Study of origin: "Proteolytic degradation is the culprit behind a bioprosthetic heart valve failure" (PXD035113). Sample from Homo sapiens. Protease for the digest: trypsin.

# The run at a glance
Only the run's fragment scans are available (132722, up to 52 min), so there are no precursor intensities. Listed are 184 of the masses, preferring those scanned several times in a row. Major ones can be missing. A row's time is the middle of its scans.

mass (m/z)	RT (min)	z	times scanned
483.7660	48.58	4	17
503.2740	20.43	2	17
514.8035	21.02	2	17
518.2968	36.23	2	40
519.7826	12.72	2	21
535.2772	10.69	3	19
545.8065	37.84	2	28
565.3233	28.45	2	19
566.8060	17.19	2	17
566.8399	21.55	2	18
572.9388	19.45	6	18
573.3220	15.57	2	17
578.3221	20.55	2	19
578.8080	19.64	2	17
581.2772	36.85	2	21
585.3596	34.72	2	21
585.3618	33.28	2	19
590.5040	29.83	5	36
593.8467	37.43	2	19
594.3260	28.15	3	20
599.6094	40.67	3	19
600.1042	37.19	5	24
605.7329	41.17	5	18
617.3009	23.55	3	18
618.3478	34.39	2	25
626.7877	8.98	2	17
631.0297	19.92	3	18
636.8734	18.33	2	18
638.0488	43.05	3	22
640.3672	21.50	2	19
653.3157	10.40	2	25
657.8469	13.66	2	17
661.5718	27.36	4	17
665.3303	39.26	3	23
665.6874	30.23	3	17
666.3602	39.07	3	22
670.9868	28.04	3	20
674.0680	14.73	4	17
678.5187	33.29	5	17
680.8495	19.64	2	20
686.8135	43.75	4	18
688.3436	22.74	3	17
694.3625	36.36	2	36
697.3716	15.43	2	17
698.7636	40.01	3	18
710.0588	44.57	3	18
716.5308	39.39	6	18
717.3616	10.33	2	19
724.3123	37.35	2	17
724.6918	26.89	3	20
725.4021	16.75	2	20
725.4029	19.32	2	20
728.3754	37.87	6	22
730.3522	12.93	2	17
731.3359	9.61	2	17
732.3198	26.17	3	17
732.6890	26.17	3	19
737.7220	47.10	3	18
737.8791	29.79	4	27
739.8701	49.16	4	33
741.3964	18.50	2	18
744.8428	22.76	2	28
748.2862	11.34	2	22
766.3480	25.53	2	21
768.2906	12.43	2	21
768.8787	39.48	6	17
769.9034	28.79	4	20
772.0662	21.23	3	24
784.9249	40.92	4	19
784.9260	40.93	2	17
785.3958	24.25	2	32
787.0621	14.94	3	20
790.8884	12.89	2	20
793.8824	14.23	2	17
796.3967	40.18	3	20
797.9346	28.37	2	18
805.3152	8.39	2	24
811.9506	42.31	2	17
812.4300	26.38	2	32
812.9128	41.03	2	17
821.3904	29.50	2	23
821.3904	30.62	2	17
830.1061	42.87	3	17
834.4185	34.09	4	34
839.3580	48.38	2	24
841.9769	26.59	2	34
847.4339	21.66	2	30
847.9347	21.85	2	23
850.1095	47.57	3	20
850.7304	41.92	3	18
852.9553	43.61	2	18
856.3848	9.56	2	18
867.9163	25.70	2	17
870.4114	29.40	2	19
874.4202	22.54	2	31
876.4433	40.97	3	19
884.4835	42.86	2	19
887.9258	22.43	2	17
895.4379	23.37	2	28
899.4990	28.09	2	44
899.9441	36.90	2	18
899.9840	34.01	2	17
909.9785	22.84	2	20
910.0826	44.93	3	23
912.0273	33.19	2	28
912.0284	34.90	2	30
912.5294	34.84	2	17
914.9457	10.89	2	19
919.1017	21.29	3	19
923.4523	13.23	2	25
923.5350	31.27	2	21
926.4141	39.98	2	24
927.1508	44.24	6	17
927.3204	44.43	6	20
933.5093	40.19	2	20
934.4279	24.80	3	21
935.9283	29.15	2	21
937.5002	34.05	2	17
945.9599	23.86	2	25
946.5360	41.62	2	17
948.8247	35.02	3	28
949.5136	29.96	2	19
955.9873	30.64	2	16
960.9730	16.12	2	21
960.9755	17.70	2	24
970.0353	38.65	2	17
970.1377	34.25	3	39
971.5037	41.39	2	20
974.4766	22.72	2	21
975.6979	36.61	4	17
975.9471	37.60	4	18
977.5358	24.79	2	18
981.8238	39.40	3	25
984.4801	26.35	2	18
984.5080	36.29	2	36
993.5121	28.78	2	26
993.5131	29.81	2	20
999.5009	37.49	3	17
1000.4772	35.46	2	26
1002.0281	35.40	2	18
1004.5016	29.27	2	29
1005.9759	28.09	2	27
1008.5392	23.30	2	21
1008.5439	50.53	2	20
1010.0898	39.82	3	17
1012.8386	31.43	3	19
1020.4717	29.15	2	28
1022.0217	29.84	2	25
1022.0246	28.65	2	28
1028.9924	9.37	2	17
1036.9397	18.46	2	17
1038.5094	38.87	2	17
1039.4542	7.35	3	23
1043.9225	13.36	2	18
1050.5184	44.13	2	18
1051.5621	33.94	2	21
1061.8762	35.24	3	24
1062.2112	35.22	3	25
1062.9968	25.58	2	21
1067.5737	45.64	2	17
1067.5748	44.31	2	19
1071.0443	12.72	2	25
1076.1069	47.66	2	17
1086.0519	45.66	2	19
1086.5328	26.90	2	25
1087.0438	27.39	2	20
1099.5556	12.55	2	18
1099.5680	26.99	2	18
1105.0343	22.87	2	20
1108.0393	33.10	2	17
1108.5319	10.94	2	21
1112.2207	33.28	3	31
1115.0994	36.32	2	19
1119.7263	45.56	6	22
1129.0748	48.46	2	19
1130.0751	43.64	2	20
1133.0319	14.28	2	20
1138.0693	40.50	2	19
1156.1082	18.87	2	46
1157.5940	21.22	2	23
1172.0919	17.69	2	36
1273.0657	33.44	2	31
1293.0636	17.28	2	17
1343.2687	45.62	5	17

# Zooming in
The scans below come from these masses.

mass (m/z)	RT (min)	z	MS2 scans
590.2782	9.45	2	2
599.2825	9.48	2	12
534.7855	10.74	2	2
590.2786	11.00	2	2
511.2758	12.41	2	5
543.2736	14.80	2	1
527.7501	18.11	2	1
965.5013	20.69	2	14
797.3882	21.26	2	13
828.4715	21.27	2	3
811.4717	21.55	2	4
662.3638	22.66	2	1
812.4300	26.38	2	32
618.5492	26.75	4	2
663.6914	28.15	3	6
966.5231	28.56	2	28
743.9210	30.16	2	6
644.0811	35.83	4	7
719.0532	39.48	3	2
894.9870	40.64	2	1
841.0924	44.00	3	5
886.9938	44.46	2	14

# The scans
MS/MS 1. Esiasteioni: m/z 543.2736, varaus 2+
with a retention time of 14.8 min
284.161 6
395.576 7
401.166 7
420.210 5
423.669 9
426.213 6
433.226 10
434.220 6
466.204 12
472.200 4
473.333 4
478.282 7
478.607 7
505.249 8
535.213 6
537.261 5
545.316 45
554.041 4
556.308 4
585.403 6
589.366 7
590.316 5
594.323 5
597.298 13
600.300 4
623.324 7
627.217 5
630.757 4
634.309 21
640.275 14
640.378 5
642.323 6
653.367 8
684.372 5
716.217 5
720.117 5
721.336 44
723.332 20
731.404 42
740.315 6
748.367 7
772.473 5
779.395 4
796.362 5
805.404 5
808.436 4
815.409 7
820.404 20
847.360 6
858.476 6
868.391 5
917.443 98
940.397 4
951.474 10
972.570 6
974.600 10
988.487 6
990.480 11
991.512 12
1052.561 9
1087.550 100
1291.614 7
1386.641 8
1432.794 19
Likeliest peptide: PAPVSEAVC[+57.0215]R
Estimated confidence: 0.99
Ion assignments:
* 434.220 = y(3)
* 505.249 = y(4)
* 634.309 = y(5)
* 721.336 = y(6)
* 820.404 = y(7)
* 917.443 = y(8)
* 988.487 = y(9)
* 284.161 = int PVS

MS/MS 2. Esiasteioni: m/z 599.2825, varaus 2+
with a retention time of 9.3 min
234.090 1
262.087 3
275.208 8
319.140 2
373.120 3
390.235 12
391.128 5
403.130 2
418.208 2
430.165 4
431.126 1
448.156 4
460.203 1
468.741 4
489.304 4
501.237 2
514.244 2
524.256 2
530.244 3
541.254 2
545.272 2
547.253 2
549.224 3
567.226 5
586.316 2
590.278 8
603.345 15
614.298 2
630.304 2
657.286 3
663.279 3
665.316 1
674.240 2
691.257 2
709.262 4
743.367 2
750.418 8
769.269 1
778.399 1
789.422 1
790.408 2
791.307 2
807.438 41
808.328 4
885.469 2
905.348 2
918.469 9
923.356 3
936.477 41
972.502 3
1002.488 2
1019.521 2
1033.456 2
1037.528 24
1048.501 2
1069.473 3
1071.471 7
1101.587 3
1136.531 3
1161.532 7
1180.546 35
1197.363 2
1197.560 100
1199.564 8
Likeliest peptide: C[+57.0215]TEGFNVDKK
Estimated confidence: 0.99
Ion assignments:
* 275.208 = y(2)
* 390.235 = y(3)
* 489.304 = y(4)
* 603.345 = y(5)
* 750.418 = y(6)
* 807.438 = y(7)
* 936.477 = y(8)
* 468.741 = y(8)²⁺
* 1037.528 = y(9)
* 262.087 = b(2)
* 391.128 = b(3)
* 448.156 = b(4)
* 709.262 = b(6)
* 808.328 = b(7)
* 923.356 = b(8)
* 586.316 = y(5)-NH3
* 789.422 = y(7)-H2O
* 790.408 = y(7)-NH3
* 918.469 = y(8)-H2O
* 1019.521 = y(9)-H2O
* 373.120 = b(3)-H2O
* 691.257 = b(6)-H2O
* 791.307 = b(7)-NH3
* 905.348 = b(8)-H2O
* 234.090 = a(2)
* 590.278 = precursor-H2O²⁺
* 1197.560 = precursor
* 319.140 = int GFN
* 418.208 = int GFNV

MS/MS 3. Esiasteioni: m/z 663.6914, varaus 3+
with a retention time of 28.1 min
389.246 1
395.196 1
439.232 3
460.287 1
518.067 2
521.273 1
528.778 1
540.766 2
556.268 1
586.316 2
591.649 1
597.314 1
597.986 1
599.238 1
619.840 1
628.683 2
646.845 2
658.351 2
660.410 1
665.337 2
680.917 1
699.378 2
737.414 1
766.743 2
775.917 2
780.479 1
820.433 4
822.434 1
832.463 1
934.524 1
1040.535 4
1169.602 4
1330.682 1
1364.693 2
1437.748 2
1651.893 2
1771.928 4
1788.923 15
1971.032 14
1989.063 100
Likeliest peptide: SLHTLFGDK[+57.0215]LC[+57.0215]TVATLR
Estimated confidence: 0.50
Alternatives: SLHTLFGD[+57.0215]KLC[+57.0215]TVATLR (0.25)
Ion assignments for the first candidate:
* 389.246 = y(3)
* 460.287 = y(4)
* 660.410 = y(6)
* 820.433 = y(7)
* 1437.748 = y(12)
* 775.917 = y(13)²⁺
* 1651.893 = y(14)
* 1788.923 = y(15)
* 439.232 = b(4)
* 699.378 = b(6)
* 528.778 = b(9)²⁺
* 665.337 = b(11)²⁺
* 1771.928 = y(15)-NH3
* 1989.063 = precursor

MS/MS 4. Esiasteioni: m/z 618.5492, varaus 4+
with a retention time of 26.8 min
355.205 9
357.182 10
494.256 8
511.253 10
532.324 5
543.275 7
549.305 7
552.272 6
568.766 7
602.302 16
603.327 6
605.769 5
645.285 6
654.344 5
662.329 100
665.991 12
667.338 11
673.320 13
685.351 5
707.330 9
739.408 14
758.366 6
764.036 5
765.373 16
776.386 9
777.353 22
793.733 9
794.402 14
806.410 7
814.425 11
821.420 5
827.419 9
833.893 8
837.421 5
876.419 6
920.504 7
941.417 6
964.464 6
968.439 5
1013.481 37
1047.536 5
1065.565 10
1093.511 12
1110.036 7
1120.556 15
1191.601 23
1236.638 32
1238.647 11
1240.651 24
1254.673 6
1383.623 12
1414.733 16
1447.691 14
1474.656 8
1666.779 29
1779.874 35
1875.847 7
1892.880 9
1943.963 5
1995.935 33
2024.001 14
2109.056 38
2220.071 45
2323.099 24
Likeliest peptide: FSQLSELHC[+57.0215]DKLHVDPENFR
Estimated confidence: 0.99
Ion assignments:
* 662.329 = y(5)
* 777.353 = y(6)
* 876.419 = y(7)
* 1013.481 = y(8)
* 1254.673 = y(10)
* 685.351 = y(11)²⁺
* 765.373 = y(12)²⁺
* 1666.779 = y(13)
* 833.893 = y(13)²⁺
* 1779.874 = y(14)
* 1995.935 = y(16)
* 665.991 = y(16)³⁺
* 2109.056 = y(17)
* 673.320 = b(11)²⁺
* 1236.638 = y(10)-H2O
* 2220.071 = y(18)-NH3
* 1110.036 = y(18)-H2O²⁺

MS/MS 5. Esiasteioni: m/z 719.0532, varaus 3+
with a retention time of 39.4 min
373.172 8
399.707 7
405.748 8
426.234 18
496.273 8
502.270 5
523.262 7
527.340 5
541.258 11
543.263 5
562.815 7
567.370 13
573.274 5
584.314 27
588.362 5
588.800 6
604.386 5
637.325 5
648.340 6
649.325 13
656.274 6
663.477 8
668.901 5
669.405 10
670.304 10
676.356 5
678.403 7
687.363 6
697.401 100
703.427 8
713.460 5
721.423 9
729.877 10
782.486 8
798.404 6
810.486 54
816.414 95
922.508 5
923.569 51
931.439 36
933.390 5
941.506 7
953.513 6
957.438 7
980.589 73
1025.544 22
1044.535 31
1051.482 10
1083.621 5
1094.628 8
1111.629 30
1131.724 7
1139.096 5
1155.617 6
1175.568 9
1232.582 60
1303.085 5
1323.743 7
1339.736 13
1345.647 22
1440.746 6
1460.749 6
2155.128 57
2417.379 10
Likeliest peptide: NRELAILLGMLDPAEKDEK
Estimated confidence: 0.90
Ion assignments:
* 816.414 = y(7)
* 931.439 = y(8)
* 1044.535 = y(9)
* 1175.568 = y(10)
* 1232.582 = y(11)
* 1345.647 = y(12)
* 729.877 = y(13)²⁺
* 584.314 = b(5)
* 697.401 = b(6)
* 810.486 = b(7)
* 405.748 = b(7)²⁺
* 923.569 = b(8)
* 980.589 = b(9)
* 1111.629 = b(10)
* 1339.736 = b(12)
* 373.172 = y(3)-H2O
* 798.404 = y(7)-H2O
* 399.707 = y(7)-H2O²⁺
* 1440.746 = y(13)-H2O
* 669.405 = a(6)
* 782.486 = a(7)
* 426.234 = int PAEK
* 670.304 = int PAEKDE

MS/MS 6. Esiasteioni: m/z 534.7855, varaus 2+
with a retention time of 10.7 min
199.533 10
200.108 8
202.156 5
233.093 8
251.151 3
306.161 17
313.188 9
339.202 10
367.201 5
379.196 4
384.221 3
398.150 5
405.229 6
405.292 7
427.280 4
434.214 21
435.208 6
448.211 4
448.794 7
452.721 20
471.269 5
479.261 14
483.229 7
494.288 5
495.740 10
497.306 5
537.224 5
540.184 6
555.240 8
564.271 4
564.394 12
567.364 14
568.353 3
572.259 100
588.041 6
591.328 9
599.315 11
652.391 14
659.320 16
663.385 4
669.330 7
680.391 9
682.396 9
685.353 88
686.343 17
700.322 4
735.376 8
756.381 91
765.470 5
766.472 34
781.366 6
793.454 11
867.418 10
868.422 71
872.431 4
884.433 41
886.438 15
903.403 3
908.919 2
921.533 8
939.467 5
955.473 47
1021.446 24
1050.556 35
Likeliest peptide: LAQALHEMR
Estimated confidence: 0.99
Ion assignments:
* 306.161 = y(2)
* 435.208 = y(3)
* 572.259 = y(4)
* 685.353 = y(5)
* 756.381 = y(6)
* 884.433 = y(7)
* 955.473 = y(8)
* 313.188 = b(3)
* 384.221 = b(4)
* 497.306 = b(5)
* 555.240 = y(4)-NH3
* 867.418 = y(7)-NH3
* 434.214 = y(7)-NH3²⁺
* 367.201 = b(4)-NH3
* 251.151 = int LH
* 398.150 = int HEM

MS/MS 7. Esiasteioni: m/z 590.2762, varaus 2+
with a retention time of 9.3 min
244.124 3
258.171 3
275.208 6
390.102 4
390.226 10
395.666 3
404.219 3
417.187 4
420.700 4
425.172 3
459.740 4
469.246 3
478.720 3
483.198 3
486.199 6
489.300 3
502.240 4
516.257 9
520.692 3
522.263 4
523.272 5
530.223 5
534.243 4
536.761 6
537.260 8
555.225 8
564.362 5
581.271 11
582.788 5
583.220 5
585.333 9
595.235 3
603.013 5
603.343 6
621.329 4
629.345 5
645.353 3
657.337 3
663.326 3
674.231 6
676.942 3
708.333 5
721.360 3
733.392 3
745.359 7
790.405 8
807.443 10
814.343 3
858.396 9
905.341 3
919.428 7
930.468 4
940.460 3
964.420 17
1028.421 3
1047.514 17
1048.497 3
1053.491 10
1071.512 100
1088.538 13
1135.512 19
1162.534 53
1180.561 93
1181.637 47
Likeliest peptide: unidentified

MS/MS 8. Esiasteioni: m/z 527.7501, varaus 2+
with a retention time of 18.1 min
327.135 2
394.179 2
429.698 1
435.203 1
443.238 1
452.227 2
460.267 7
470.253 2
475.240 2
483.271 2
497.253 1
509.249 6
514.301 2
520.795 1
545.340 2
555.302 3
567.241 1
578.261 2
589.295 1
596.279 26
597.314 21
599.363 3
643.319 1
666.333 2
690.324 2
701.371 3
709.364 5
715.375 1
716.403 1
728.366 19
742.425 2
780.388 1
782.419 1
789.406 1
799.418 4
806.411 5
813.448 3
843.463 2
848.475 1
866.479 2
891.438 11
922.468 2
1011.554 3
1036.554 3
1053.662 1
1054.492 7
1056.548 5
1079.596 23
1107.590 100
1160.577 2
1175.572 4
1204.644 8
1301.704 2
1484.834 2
Likeliest peptide: YYMHWVR
Estimated confidence: 0.95
Ion assignments:
* 460.267 = y(3)
* 728.366 = y(5)
* 891.438 = y(6)
* 327.135 = b(2)
* 443.238 = y(3)-NH3
* 1054.492 = precursor

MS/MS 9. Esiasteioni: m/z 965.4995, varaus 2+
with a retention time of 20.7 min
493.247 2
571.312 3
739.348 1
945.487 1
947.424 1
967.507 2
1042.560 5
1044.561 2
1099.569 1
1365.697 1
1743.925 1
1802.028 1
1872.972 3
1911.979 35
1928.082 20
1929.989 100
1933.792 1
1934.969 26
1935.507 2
Likeliest peptide: [+57.0215]-EPQVYTLPPSRDELTK
Estimated confidence: 0.35
Ion assignments:
* 945.487 = y(8)
* 1042.560 = y(9)
* 1743.925 = y(15)
* 493.247 = b(4)-H2O
* 967.507 = b(8)-H2O
* 1929.989 = precursor

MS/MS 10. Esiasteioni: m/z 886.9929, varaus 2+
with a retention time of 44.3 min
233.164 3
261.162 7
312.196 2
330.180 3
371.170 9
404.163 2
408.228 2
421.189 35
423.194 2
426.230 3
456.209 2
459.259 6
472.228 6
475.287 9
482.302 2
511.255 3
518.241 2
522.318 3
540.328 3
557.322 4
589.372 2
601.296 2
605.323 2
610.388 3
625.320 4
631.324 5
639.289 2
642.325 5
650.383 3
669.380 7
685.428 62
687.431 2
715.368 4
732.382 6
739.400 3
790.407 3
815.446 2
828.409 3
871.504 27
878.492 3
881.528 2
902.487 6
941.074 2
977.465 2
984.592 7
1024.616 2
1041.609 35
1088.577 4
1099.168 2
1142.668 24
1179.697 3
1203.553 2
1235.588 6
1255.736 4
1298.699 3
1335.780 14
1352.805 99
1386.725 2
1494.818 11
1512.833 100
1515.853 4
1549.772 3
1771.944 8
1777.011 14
Likeliest peptide: FIC[+57.0215]PLTGLWPINTLK
Estimated confidence: 0.99
Ion assignments:
* 475.287 = y(4)
* 685.428 = y(6)
* 871.504 = y(7)
* 984.592 = y(8)
* 1041.609 = y(9)
* 1142.668 = y(10)
* 1255.736 = y(11)
* 1352.805 = y(12)
* 1512.833 = y(13)
* 261.162 = b(2)
* 421.189 = b(3)
* 518.241 = b(4)
* 631.324 = b(5)
* 732.382 = b(6)
* 902.487 = b(8)
* 1088.577 = b(9)
* 1298.699 = b(11)
* 1335.780 = y(12)-NH3
* 1494.818 = y(13)-H2O
* 233.164 = a(2)
* 878.492 = precursor-NH3²⁺
* 312.196 = int PLT
* 472.228 = int C[+57.0215]PLT
* 482.302 = int PLTGL

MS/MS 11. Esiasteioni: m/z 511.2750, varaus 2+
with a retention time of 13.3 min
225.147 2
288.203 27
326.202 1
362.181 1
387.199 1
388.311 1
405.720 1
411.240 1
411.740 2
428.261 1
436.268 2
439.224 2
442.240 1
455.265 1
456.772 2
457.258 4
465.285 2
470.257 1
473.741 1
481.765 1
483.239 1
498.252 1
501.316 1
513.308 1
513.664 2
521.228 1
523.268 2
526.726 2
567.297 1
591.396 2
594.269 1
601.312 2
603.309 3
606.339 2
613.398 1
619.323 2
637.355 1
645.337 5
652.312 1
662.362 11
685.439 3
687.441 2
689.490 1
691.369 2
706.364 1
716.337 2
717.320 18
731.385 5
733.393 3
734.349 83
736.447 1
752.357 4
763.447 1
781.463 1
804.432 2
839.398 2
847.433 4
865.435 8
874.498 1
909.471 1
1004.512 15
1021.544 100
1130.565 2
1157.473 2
Likeliest peptide: RLGEYDLR
Estimated confidence: 0.98
Ion assignments:
* 288.203 = y(2)
* 752.357 = y(6)
* 865.435 = y(7)
* 619.323 = b(5)
* 734.349 = b(6)
* 847.433 = b(7)
* 601.312 = b(5)-H2O
* 716.337 = b(6)-H2O
* 717.320 = b(6)-NH3
* 1021.544 = precursor
* 521.228 = int EYDL

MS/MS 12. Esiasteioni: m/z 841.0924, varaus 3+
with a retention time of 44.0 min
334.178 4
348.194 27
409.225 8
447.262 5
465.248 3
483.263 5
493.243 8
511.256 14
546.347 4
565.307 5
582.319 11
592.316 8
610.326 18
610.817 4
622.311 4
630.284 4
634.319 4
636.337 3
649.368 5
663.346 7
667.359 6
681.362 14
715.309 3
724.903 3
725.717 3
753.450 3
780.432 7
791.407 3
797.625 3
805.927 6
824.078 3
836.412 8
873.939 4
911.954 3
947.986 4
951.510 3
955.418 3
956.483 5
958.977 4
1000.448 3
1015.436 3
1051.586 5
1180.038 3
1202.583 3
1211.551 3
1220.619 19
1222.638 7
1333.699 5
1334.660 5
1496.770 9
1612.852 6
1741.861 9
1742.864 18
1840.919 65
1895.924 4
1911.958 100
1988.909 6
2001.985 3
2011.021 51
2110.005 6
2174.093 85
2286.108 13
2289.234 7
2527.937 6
Likeliest peptide: SFIYVAVMNYLPTLEFSHPHR
Estimated confidence: 0.99
Ion assignments:
* 1220.619 = y(10)
* 610.817 = y(10)²⁺
* 1333.699 = y(11)
* 667.359 = y(11)²⁺
* 1496.770 = y(12)
* 1840.919 = y(15)
* 1911.958 = y(16)
* 956.483 = y(16)²⁺
* 2011.021 = y(17)
* 2174.093 = y(18)
* 348.194 = b(3)
* 511.256 = b(4)
* 610.326 = b(5)
* 681.362 = b(6)
* 780.432 = b(7)
* 1612.852 = b(14)
* 911.954 = y(15)-H2O²⁺
* 493.243 = b(4)-H2O
* 592.316 = b(5)-H2O
* 663.346 = b(6)-H2O
* 483.263 = a(4)
* 334.178 = int YVA
* 447.262 = int IYVA

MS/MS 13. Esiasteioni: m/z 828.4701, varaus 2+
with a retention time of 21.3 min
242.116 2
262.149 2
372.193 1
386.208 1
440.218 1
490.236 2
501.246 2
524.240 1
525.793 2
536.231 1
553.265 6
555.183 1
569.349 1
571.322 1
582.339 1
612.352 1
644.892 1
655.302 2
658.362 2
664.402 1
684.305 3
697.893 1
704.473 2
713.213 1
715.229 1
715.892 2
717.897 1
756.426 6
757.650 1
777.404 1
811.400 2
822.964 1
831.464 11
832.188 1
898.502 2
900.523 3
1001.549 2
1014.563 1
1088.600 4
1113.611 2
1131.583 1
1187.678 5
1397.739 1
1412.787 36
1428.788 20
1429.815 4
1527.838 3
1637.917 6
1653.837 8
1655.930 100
Likeliest peptide: KVP[+15.9949]QVSTPTLVEVSR
Estimated confidence: 0.70
Ion assignments:
* 262.149 = y(2)
* 900.523 = y(8)
* 1001.549 = y(9)
* 1088.600 = y(10)
* 1187.678 = y(11)
* 658.362 = y(12)²⁺
* 1428.788 = y(13)
* 1527.838 = y(14)
* 756.426 = b(7)
* 697.893 = b(13)²⁺
* 571.322 = y(5)-H2O
* 525.793 = b(10)-NH3²⁺
* 1655.930 = precursor

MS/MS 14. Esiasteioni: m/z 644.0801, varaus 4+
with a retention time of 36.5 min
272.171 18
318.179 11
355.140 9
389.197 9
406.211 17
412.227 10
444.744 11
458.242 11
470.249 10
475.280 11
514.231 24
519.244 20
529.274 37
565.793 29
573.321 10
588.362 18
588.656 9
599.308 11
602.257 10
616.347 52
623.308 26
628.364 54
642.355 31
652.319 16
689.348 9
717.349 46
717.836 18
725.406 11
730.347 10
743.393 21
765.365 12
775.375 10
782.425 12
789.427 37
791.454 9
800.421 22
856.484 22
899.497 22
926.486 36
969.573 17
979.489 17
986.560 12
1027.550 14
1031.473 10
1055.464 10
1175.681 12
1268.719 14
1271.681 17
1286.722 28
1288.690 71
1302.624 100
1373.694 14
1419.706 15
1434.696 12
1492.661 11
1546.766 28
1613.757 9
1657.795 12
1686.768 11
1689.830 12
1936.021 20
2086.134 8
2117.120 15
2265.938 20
Likeliest peptide: KYNPIPSVQLMGN[+0.9840]GFHFLAGEPR
Estimated confidence: 0.99
Ion assignments:
* 272.171 = y(2)
* 458.242 = y(4)
* 529.274 = y(5)
* 642.355 = y(6)
* 789.427 = y(7)
* 926.486 = y(8)
* 565.793 = y(10)²⁺
* 623.308 = y(11)²⁺
* 1302.624 = y(12)
* 717.349 = y(13)²⁺
* 1546.766 = y(14)
* 979.489 = y(18)²⁺
* 406.211 = b(3)
* 616.347 = b(5)
* 800.421 = b(7)
* 899.497 = b(8)
* 1027.550 = b(9)
* 1271.681 = b(11)
* 765.365 = y(14)-NH3²⁺
* 1657.795 = y(15)-NH3
* 599.308 = b(5)-NH3
* 782.425 = b(7)-H2O

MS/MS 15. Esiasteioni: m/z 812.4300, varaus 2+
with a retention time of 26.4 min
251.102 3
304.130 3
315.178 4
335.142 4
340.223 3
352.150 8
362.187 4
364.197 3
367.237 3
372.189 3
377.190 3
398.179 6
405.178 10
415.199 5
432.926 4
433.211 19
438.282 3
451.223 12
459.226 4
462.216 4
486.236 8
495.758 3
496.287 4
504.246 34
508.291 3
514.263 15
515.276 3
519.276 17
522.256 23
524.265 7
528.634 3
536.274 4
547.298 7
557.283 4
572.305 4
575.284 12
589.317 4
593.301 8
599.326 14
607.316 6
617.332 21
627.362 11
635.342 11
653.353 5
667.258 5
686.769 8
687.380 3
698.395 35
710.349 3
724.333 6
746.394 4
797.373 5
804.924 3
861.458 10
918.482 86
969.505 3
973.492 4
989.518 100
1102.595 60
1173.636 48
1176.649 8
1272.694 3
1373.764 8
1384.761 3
Likeliest peptide: not identified

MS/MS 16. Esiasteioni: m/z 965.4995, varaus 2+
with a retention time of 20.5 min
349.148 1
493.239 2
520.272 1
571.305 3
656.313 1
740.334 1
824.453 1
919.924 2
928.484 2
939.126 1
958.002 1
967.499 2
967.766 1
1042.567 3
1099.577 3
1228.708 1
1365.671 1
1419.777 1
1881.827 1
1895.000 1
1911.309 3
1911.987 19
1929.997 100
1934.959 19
Likeliest peptide: [+57.0215]-EPQVYTLPPSRDELTK
Estimated confidence: 0.30
Alternatives: E[+57.0215]PQVYTLPPSRDELTK (0.05)
Ion assignments for the first candidate:
* 1042.567 = y(9)
* 928.484 = y(8)-NH3
* 493.239 = b(4)-H2O
* 656.313 = b(5)-H2O
* 967.499 = b(8)-H2O
* 1929.997 = precursor

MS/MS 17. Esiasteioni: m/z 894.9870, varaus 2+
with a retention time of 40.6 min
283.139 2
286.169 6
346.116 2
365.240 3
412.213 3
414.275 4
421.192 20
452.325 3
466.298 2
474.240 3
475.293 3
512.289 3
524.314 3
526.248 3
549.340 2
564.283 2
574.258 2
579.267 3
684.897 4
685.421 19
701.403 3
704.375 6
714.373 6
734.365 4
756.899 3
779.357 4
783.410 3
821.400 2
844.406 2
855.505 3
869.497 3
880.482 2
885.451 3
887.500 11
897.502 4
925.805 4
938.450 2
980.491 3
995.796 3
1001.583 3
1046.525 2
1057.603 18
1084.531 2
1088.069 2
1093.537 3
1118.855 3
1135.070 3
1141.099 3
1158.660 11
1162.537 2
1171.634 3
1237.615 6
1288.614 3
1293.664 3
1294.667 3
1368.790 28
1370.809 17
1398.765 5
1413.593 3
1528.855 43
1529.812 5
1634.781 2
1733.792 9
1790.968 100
Relative to scan 10, this peptide measures about 15.99 Da heavier. The peaks in common include that scan's b(3), y(4) and y(6). Shifted by that mass: that scan's y(7) to 887.500, y(9) to 1057.603, y(10) to 1158.660, y(12) to 1368.790.
Likeliest peptide: FIC[+57.0215]PLTGLW[+15.9949]PINTLK
Estimated confidence: 0.75
Ion assignments:
* 475.293 = y(4)
* 685.421 = y(6)
* 887.500 = y(7)
* 1057.603 = y(9)
* 1158.660 = y(10)
* 1368.790 = y(12)
* 684.897 = y(12)²⁺
* 421.192 = b(3)
* 1529.812 = b(13)
* 869.497 = y(7)-H2O
* 714.373 = b(6)-H2O

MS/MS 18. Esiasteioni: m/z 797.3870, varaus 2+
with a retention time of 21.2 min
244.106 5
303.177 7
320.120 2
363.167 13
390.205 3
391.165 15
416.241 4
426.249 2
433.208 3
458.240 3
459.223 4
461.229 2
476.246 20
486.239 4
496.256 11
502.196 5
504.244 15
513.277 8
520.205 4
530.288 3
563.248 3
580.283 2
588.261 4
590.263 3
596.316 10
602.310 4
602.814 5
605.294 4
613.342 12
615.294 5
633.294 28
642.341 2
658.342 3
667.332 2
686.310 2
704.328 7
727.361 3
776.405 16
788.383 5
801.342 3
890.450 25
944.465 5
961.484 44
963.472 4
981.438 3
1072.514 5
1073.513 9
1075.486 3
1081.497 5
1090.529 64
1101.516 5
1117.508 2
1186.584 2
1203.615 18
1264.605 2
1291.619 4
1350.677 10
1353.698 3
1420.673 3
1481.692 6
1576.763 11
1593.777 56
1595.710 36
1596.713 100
Likeliest peptide: not identified

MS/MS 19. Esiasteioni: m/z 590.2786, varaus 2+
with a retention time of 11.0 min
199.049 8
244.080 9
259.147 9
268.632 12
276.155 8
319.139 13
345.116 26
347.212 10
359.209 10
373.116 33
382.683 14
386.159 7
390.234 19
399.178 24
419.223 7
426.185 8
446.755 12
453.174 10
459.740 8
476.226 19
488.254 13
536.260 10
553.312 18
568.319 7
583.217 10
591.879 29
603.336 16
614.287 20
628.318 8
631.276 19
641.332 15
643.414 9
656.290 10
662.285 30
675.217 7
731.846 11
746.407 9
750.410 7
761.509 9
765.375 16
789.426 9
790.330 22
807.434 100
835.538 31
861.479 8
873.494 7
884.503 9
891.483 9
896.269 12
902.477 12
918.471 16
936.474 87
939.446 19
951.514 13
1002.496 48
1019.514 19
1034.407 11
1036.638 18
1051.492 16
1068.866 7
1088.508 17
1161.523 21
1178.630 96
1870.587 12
Against scan 2, this peptide measures about 18.01 Da lighter. Recurring here: scan 2's y(3), y(6), y(7) and y(8). Shifted by that mass: that scan's b(3) to 373.116, y(9) to 1019.514.
Likeliest peptide: C[+57.0215]T[-18.0106]EGFNVDKK
Estimated confidence: 0.80
Alternatives: C[+57.0215]TE[-18.0106]GFNVDKK (0.10)
Ion assignments for the first candidate:
* 390.234 = y(3)
* 750.410 = y(6)
* 807.434 = y(7)
* 936.474 = y(8)
* 1019.514 = y(9)
* 373.116 = b(3)
* 789.426 = y(7)-H2O
* 918.471 = y(8)-H2O
* 459.740 = y(8)-H2O²⁺
* 1002.496 = y(9)-NH3
* 319.139 = int GFN

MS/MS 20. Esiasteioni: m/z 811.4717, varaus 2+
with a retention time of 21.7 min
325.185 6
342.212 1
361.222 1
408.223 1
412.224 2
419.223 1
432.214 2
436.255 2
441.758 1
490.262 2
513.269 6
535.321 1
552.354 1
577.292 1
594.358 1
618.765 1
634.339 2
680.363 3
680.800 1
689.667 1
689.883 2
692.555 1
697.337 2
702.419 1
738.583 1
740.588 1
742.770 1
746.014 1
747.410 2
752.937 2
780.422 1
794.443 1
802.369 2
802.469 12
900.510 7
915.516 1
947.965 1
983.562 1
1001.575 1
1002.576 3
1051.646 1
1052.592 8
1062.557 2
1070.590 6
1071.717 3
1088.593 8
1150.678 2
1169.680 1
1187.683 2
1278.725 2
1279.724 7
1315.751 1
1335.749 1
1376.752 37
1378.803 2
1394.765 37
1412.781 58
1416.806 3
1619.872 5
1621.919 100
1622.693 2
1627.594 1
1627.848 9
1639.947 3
Likeliest peptide: unassigned

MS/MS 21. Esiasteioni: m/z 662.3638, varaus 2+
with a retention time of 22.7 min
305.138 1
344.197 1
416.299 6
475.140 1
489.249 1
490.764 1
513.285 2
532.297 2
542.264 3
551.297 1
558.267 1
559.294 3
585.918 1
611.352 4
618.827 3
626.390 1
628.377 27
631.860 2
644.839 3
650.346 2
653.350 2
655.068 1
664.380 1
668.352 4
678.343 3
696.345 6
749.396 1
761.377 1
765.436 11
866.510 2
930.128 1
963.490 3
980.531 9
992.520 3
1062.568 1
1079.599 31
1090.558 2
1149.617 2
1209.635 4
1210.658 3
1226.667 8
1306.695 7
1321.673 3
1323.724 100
Likeliest peptide: PFVNTHPDKLR
Estimated confidence: 0.99
Ion assignments:
* 416.299 = y(3)
* 628.377 = y(5)
* 765.436 = y(6)
* 980.531 = y(8)
* 490.764 = y(8)²⁺
* 1079.599 = y(9)
* 1226.667 = y(10)
* 344.197 = b(3)
* 559.294 = b(5)
* 696.345 = b(6)
* 1149.617 = b(10)
* 611.352 = y(5)-NH3
* 963.490 = y(8)-NH3
* 1062.568 = y(9)-NH3
* 1209.635 = y(10)-NH3
* 542.264 = b(5)-NH3
* 678.343 = b(6)-H2O
* 668.352 = a(6)
* 653.350 = precursor-H2O²⁺
* 1323.724 = precursor

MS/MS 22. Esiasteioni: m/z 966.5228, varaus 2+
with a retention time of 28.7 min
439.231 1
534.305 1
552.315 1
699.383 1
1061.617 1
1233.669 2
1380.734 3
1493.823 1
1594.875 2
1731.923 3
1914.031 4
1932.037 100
Likeliest peptide: SLHTLFGDKLC[+57.0215]TVATLR
Estimated confidence: 0.90
Ion assignments:
* 1061.617 = y(9)
* 1233.669 = y(11)
* 1380.734 = y(12)
* 1493.823 = y(13)
* 1594.875 = y(14)
* 1731.923 = y(15)
* 439.231 = b(4)
* 552.315 = b(5)
* 699.383 = b(6)
* 534.305 = b(5)-H2O
* 1932.037 = precursor

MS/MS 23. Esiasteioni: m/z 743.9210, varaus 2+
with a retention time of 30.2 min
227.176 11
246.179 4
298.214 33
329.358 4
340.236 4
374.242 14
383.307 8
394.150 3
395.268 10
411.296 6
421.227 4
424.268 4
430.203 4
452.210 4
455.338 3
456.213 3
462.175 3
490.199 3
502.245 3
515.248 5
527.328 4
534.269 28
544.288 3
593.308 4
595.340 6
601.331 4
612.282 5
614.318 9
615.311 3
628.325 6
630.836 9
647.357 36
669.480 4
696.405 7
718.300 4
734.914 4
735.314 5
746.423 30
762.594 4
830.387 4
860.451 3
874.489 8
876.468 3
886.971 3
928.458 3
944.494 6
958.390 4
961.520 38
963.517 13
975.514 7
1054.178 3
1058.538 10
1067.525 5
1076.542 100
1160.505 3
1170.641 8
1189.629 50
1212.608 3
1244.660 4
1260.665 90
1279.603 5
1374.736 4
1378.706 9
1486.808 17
Likeliest peptide: LIAIDSQVLC[+57.0215]GAVK
Estimated confidence: 0.99
Ion assignments:
* 246.179 = y(2)
* 374.242 = y(4)
* 534.269 = y(5)
* 647.357 = y(6)
* 746.423 = y(7)
* 874.489 = y(8)
* 961.520 = y(9)
* 1076.542 = y(10)
* 1189.629 = y(11)
* 1260.665 = y(12)
* 630.836 = y(12)²⁺
* 227.176 = b(2)
* 298.214 = b(3)
* 411.296 = b(4)
* 1170.641 = b(11)
* 944.494 = y(9)-NH3
* 1058.538 = y(10)-H2O
* 595.340 = b(6)-H2O
* 734.914 = precursor-H2O²⁺

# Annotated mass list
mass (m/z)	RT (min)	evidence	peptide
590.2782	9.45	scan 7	not assigned
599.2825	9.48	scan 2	C[+57.0215]TEGFNVDKK
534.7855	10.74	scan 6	LAQALHEMR
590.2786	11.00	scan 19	C[+57.0215]T[-18.0106]EGFNVDKK (site uncertain)
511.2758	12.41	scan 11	RLGEYDLR
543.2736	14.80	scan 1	PAPVSEAVC[+57.0215]R
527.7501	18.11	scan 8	YYMHWVR
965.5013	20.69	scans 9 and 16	[+57.0215]-EPQVYTLPPSRDELTK (only a guess)
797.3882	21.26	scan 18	not assigned
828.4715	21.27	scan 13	KVP[+15.9949]QVSTPTLVEVSR (uncertain)
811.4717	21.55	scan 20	not assigned
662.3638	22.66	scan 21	PFVNTHPDKLR
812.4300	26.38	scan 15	not assigned
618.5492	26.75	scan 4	FSQLSELHC[+57.0215]DKLHVDPENFR
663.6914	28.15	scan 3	SLHTLFGDK[+57.0215]LC[+57.0215]TVATLR (only a guess)
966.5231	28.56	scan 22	SLHTLFGDKLC[+57.0215]TVATLR
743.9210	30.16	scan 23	LIAIDSQVLC[+57.0215]GAVK
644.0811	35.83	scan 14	KYNPIPSVQLMGN[+0.9840]GFHFLAGEPR
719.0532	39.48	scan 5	NRELAILLGMLDPAEKDEK
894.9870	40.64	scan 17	FIC[+57.0215]PLTGLW[+15.9949]PINTLK (uncertain)
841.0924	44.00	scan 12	SFIYVAVMNYLPTLEFSHPHR
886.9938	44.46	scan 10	FIC[+57.0215]PLTGLWPINTLK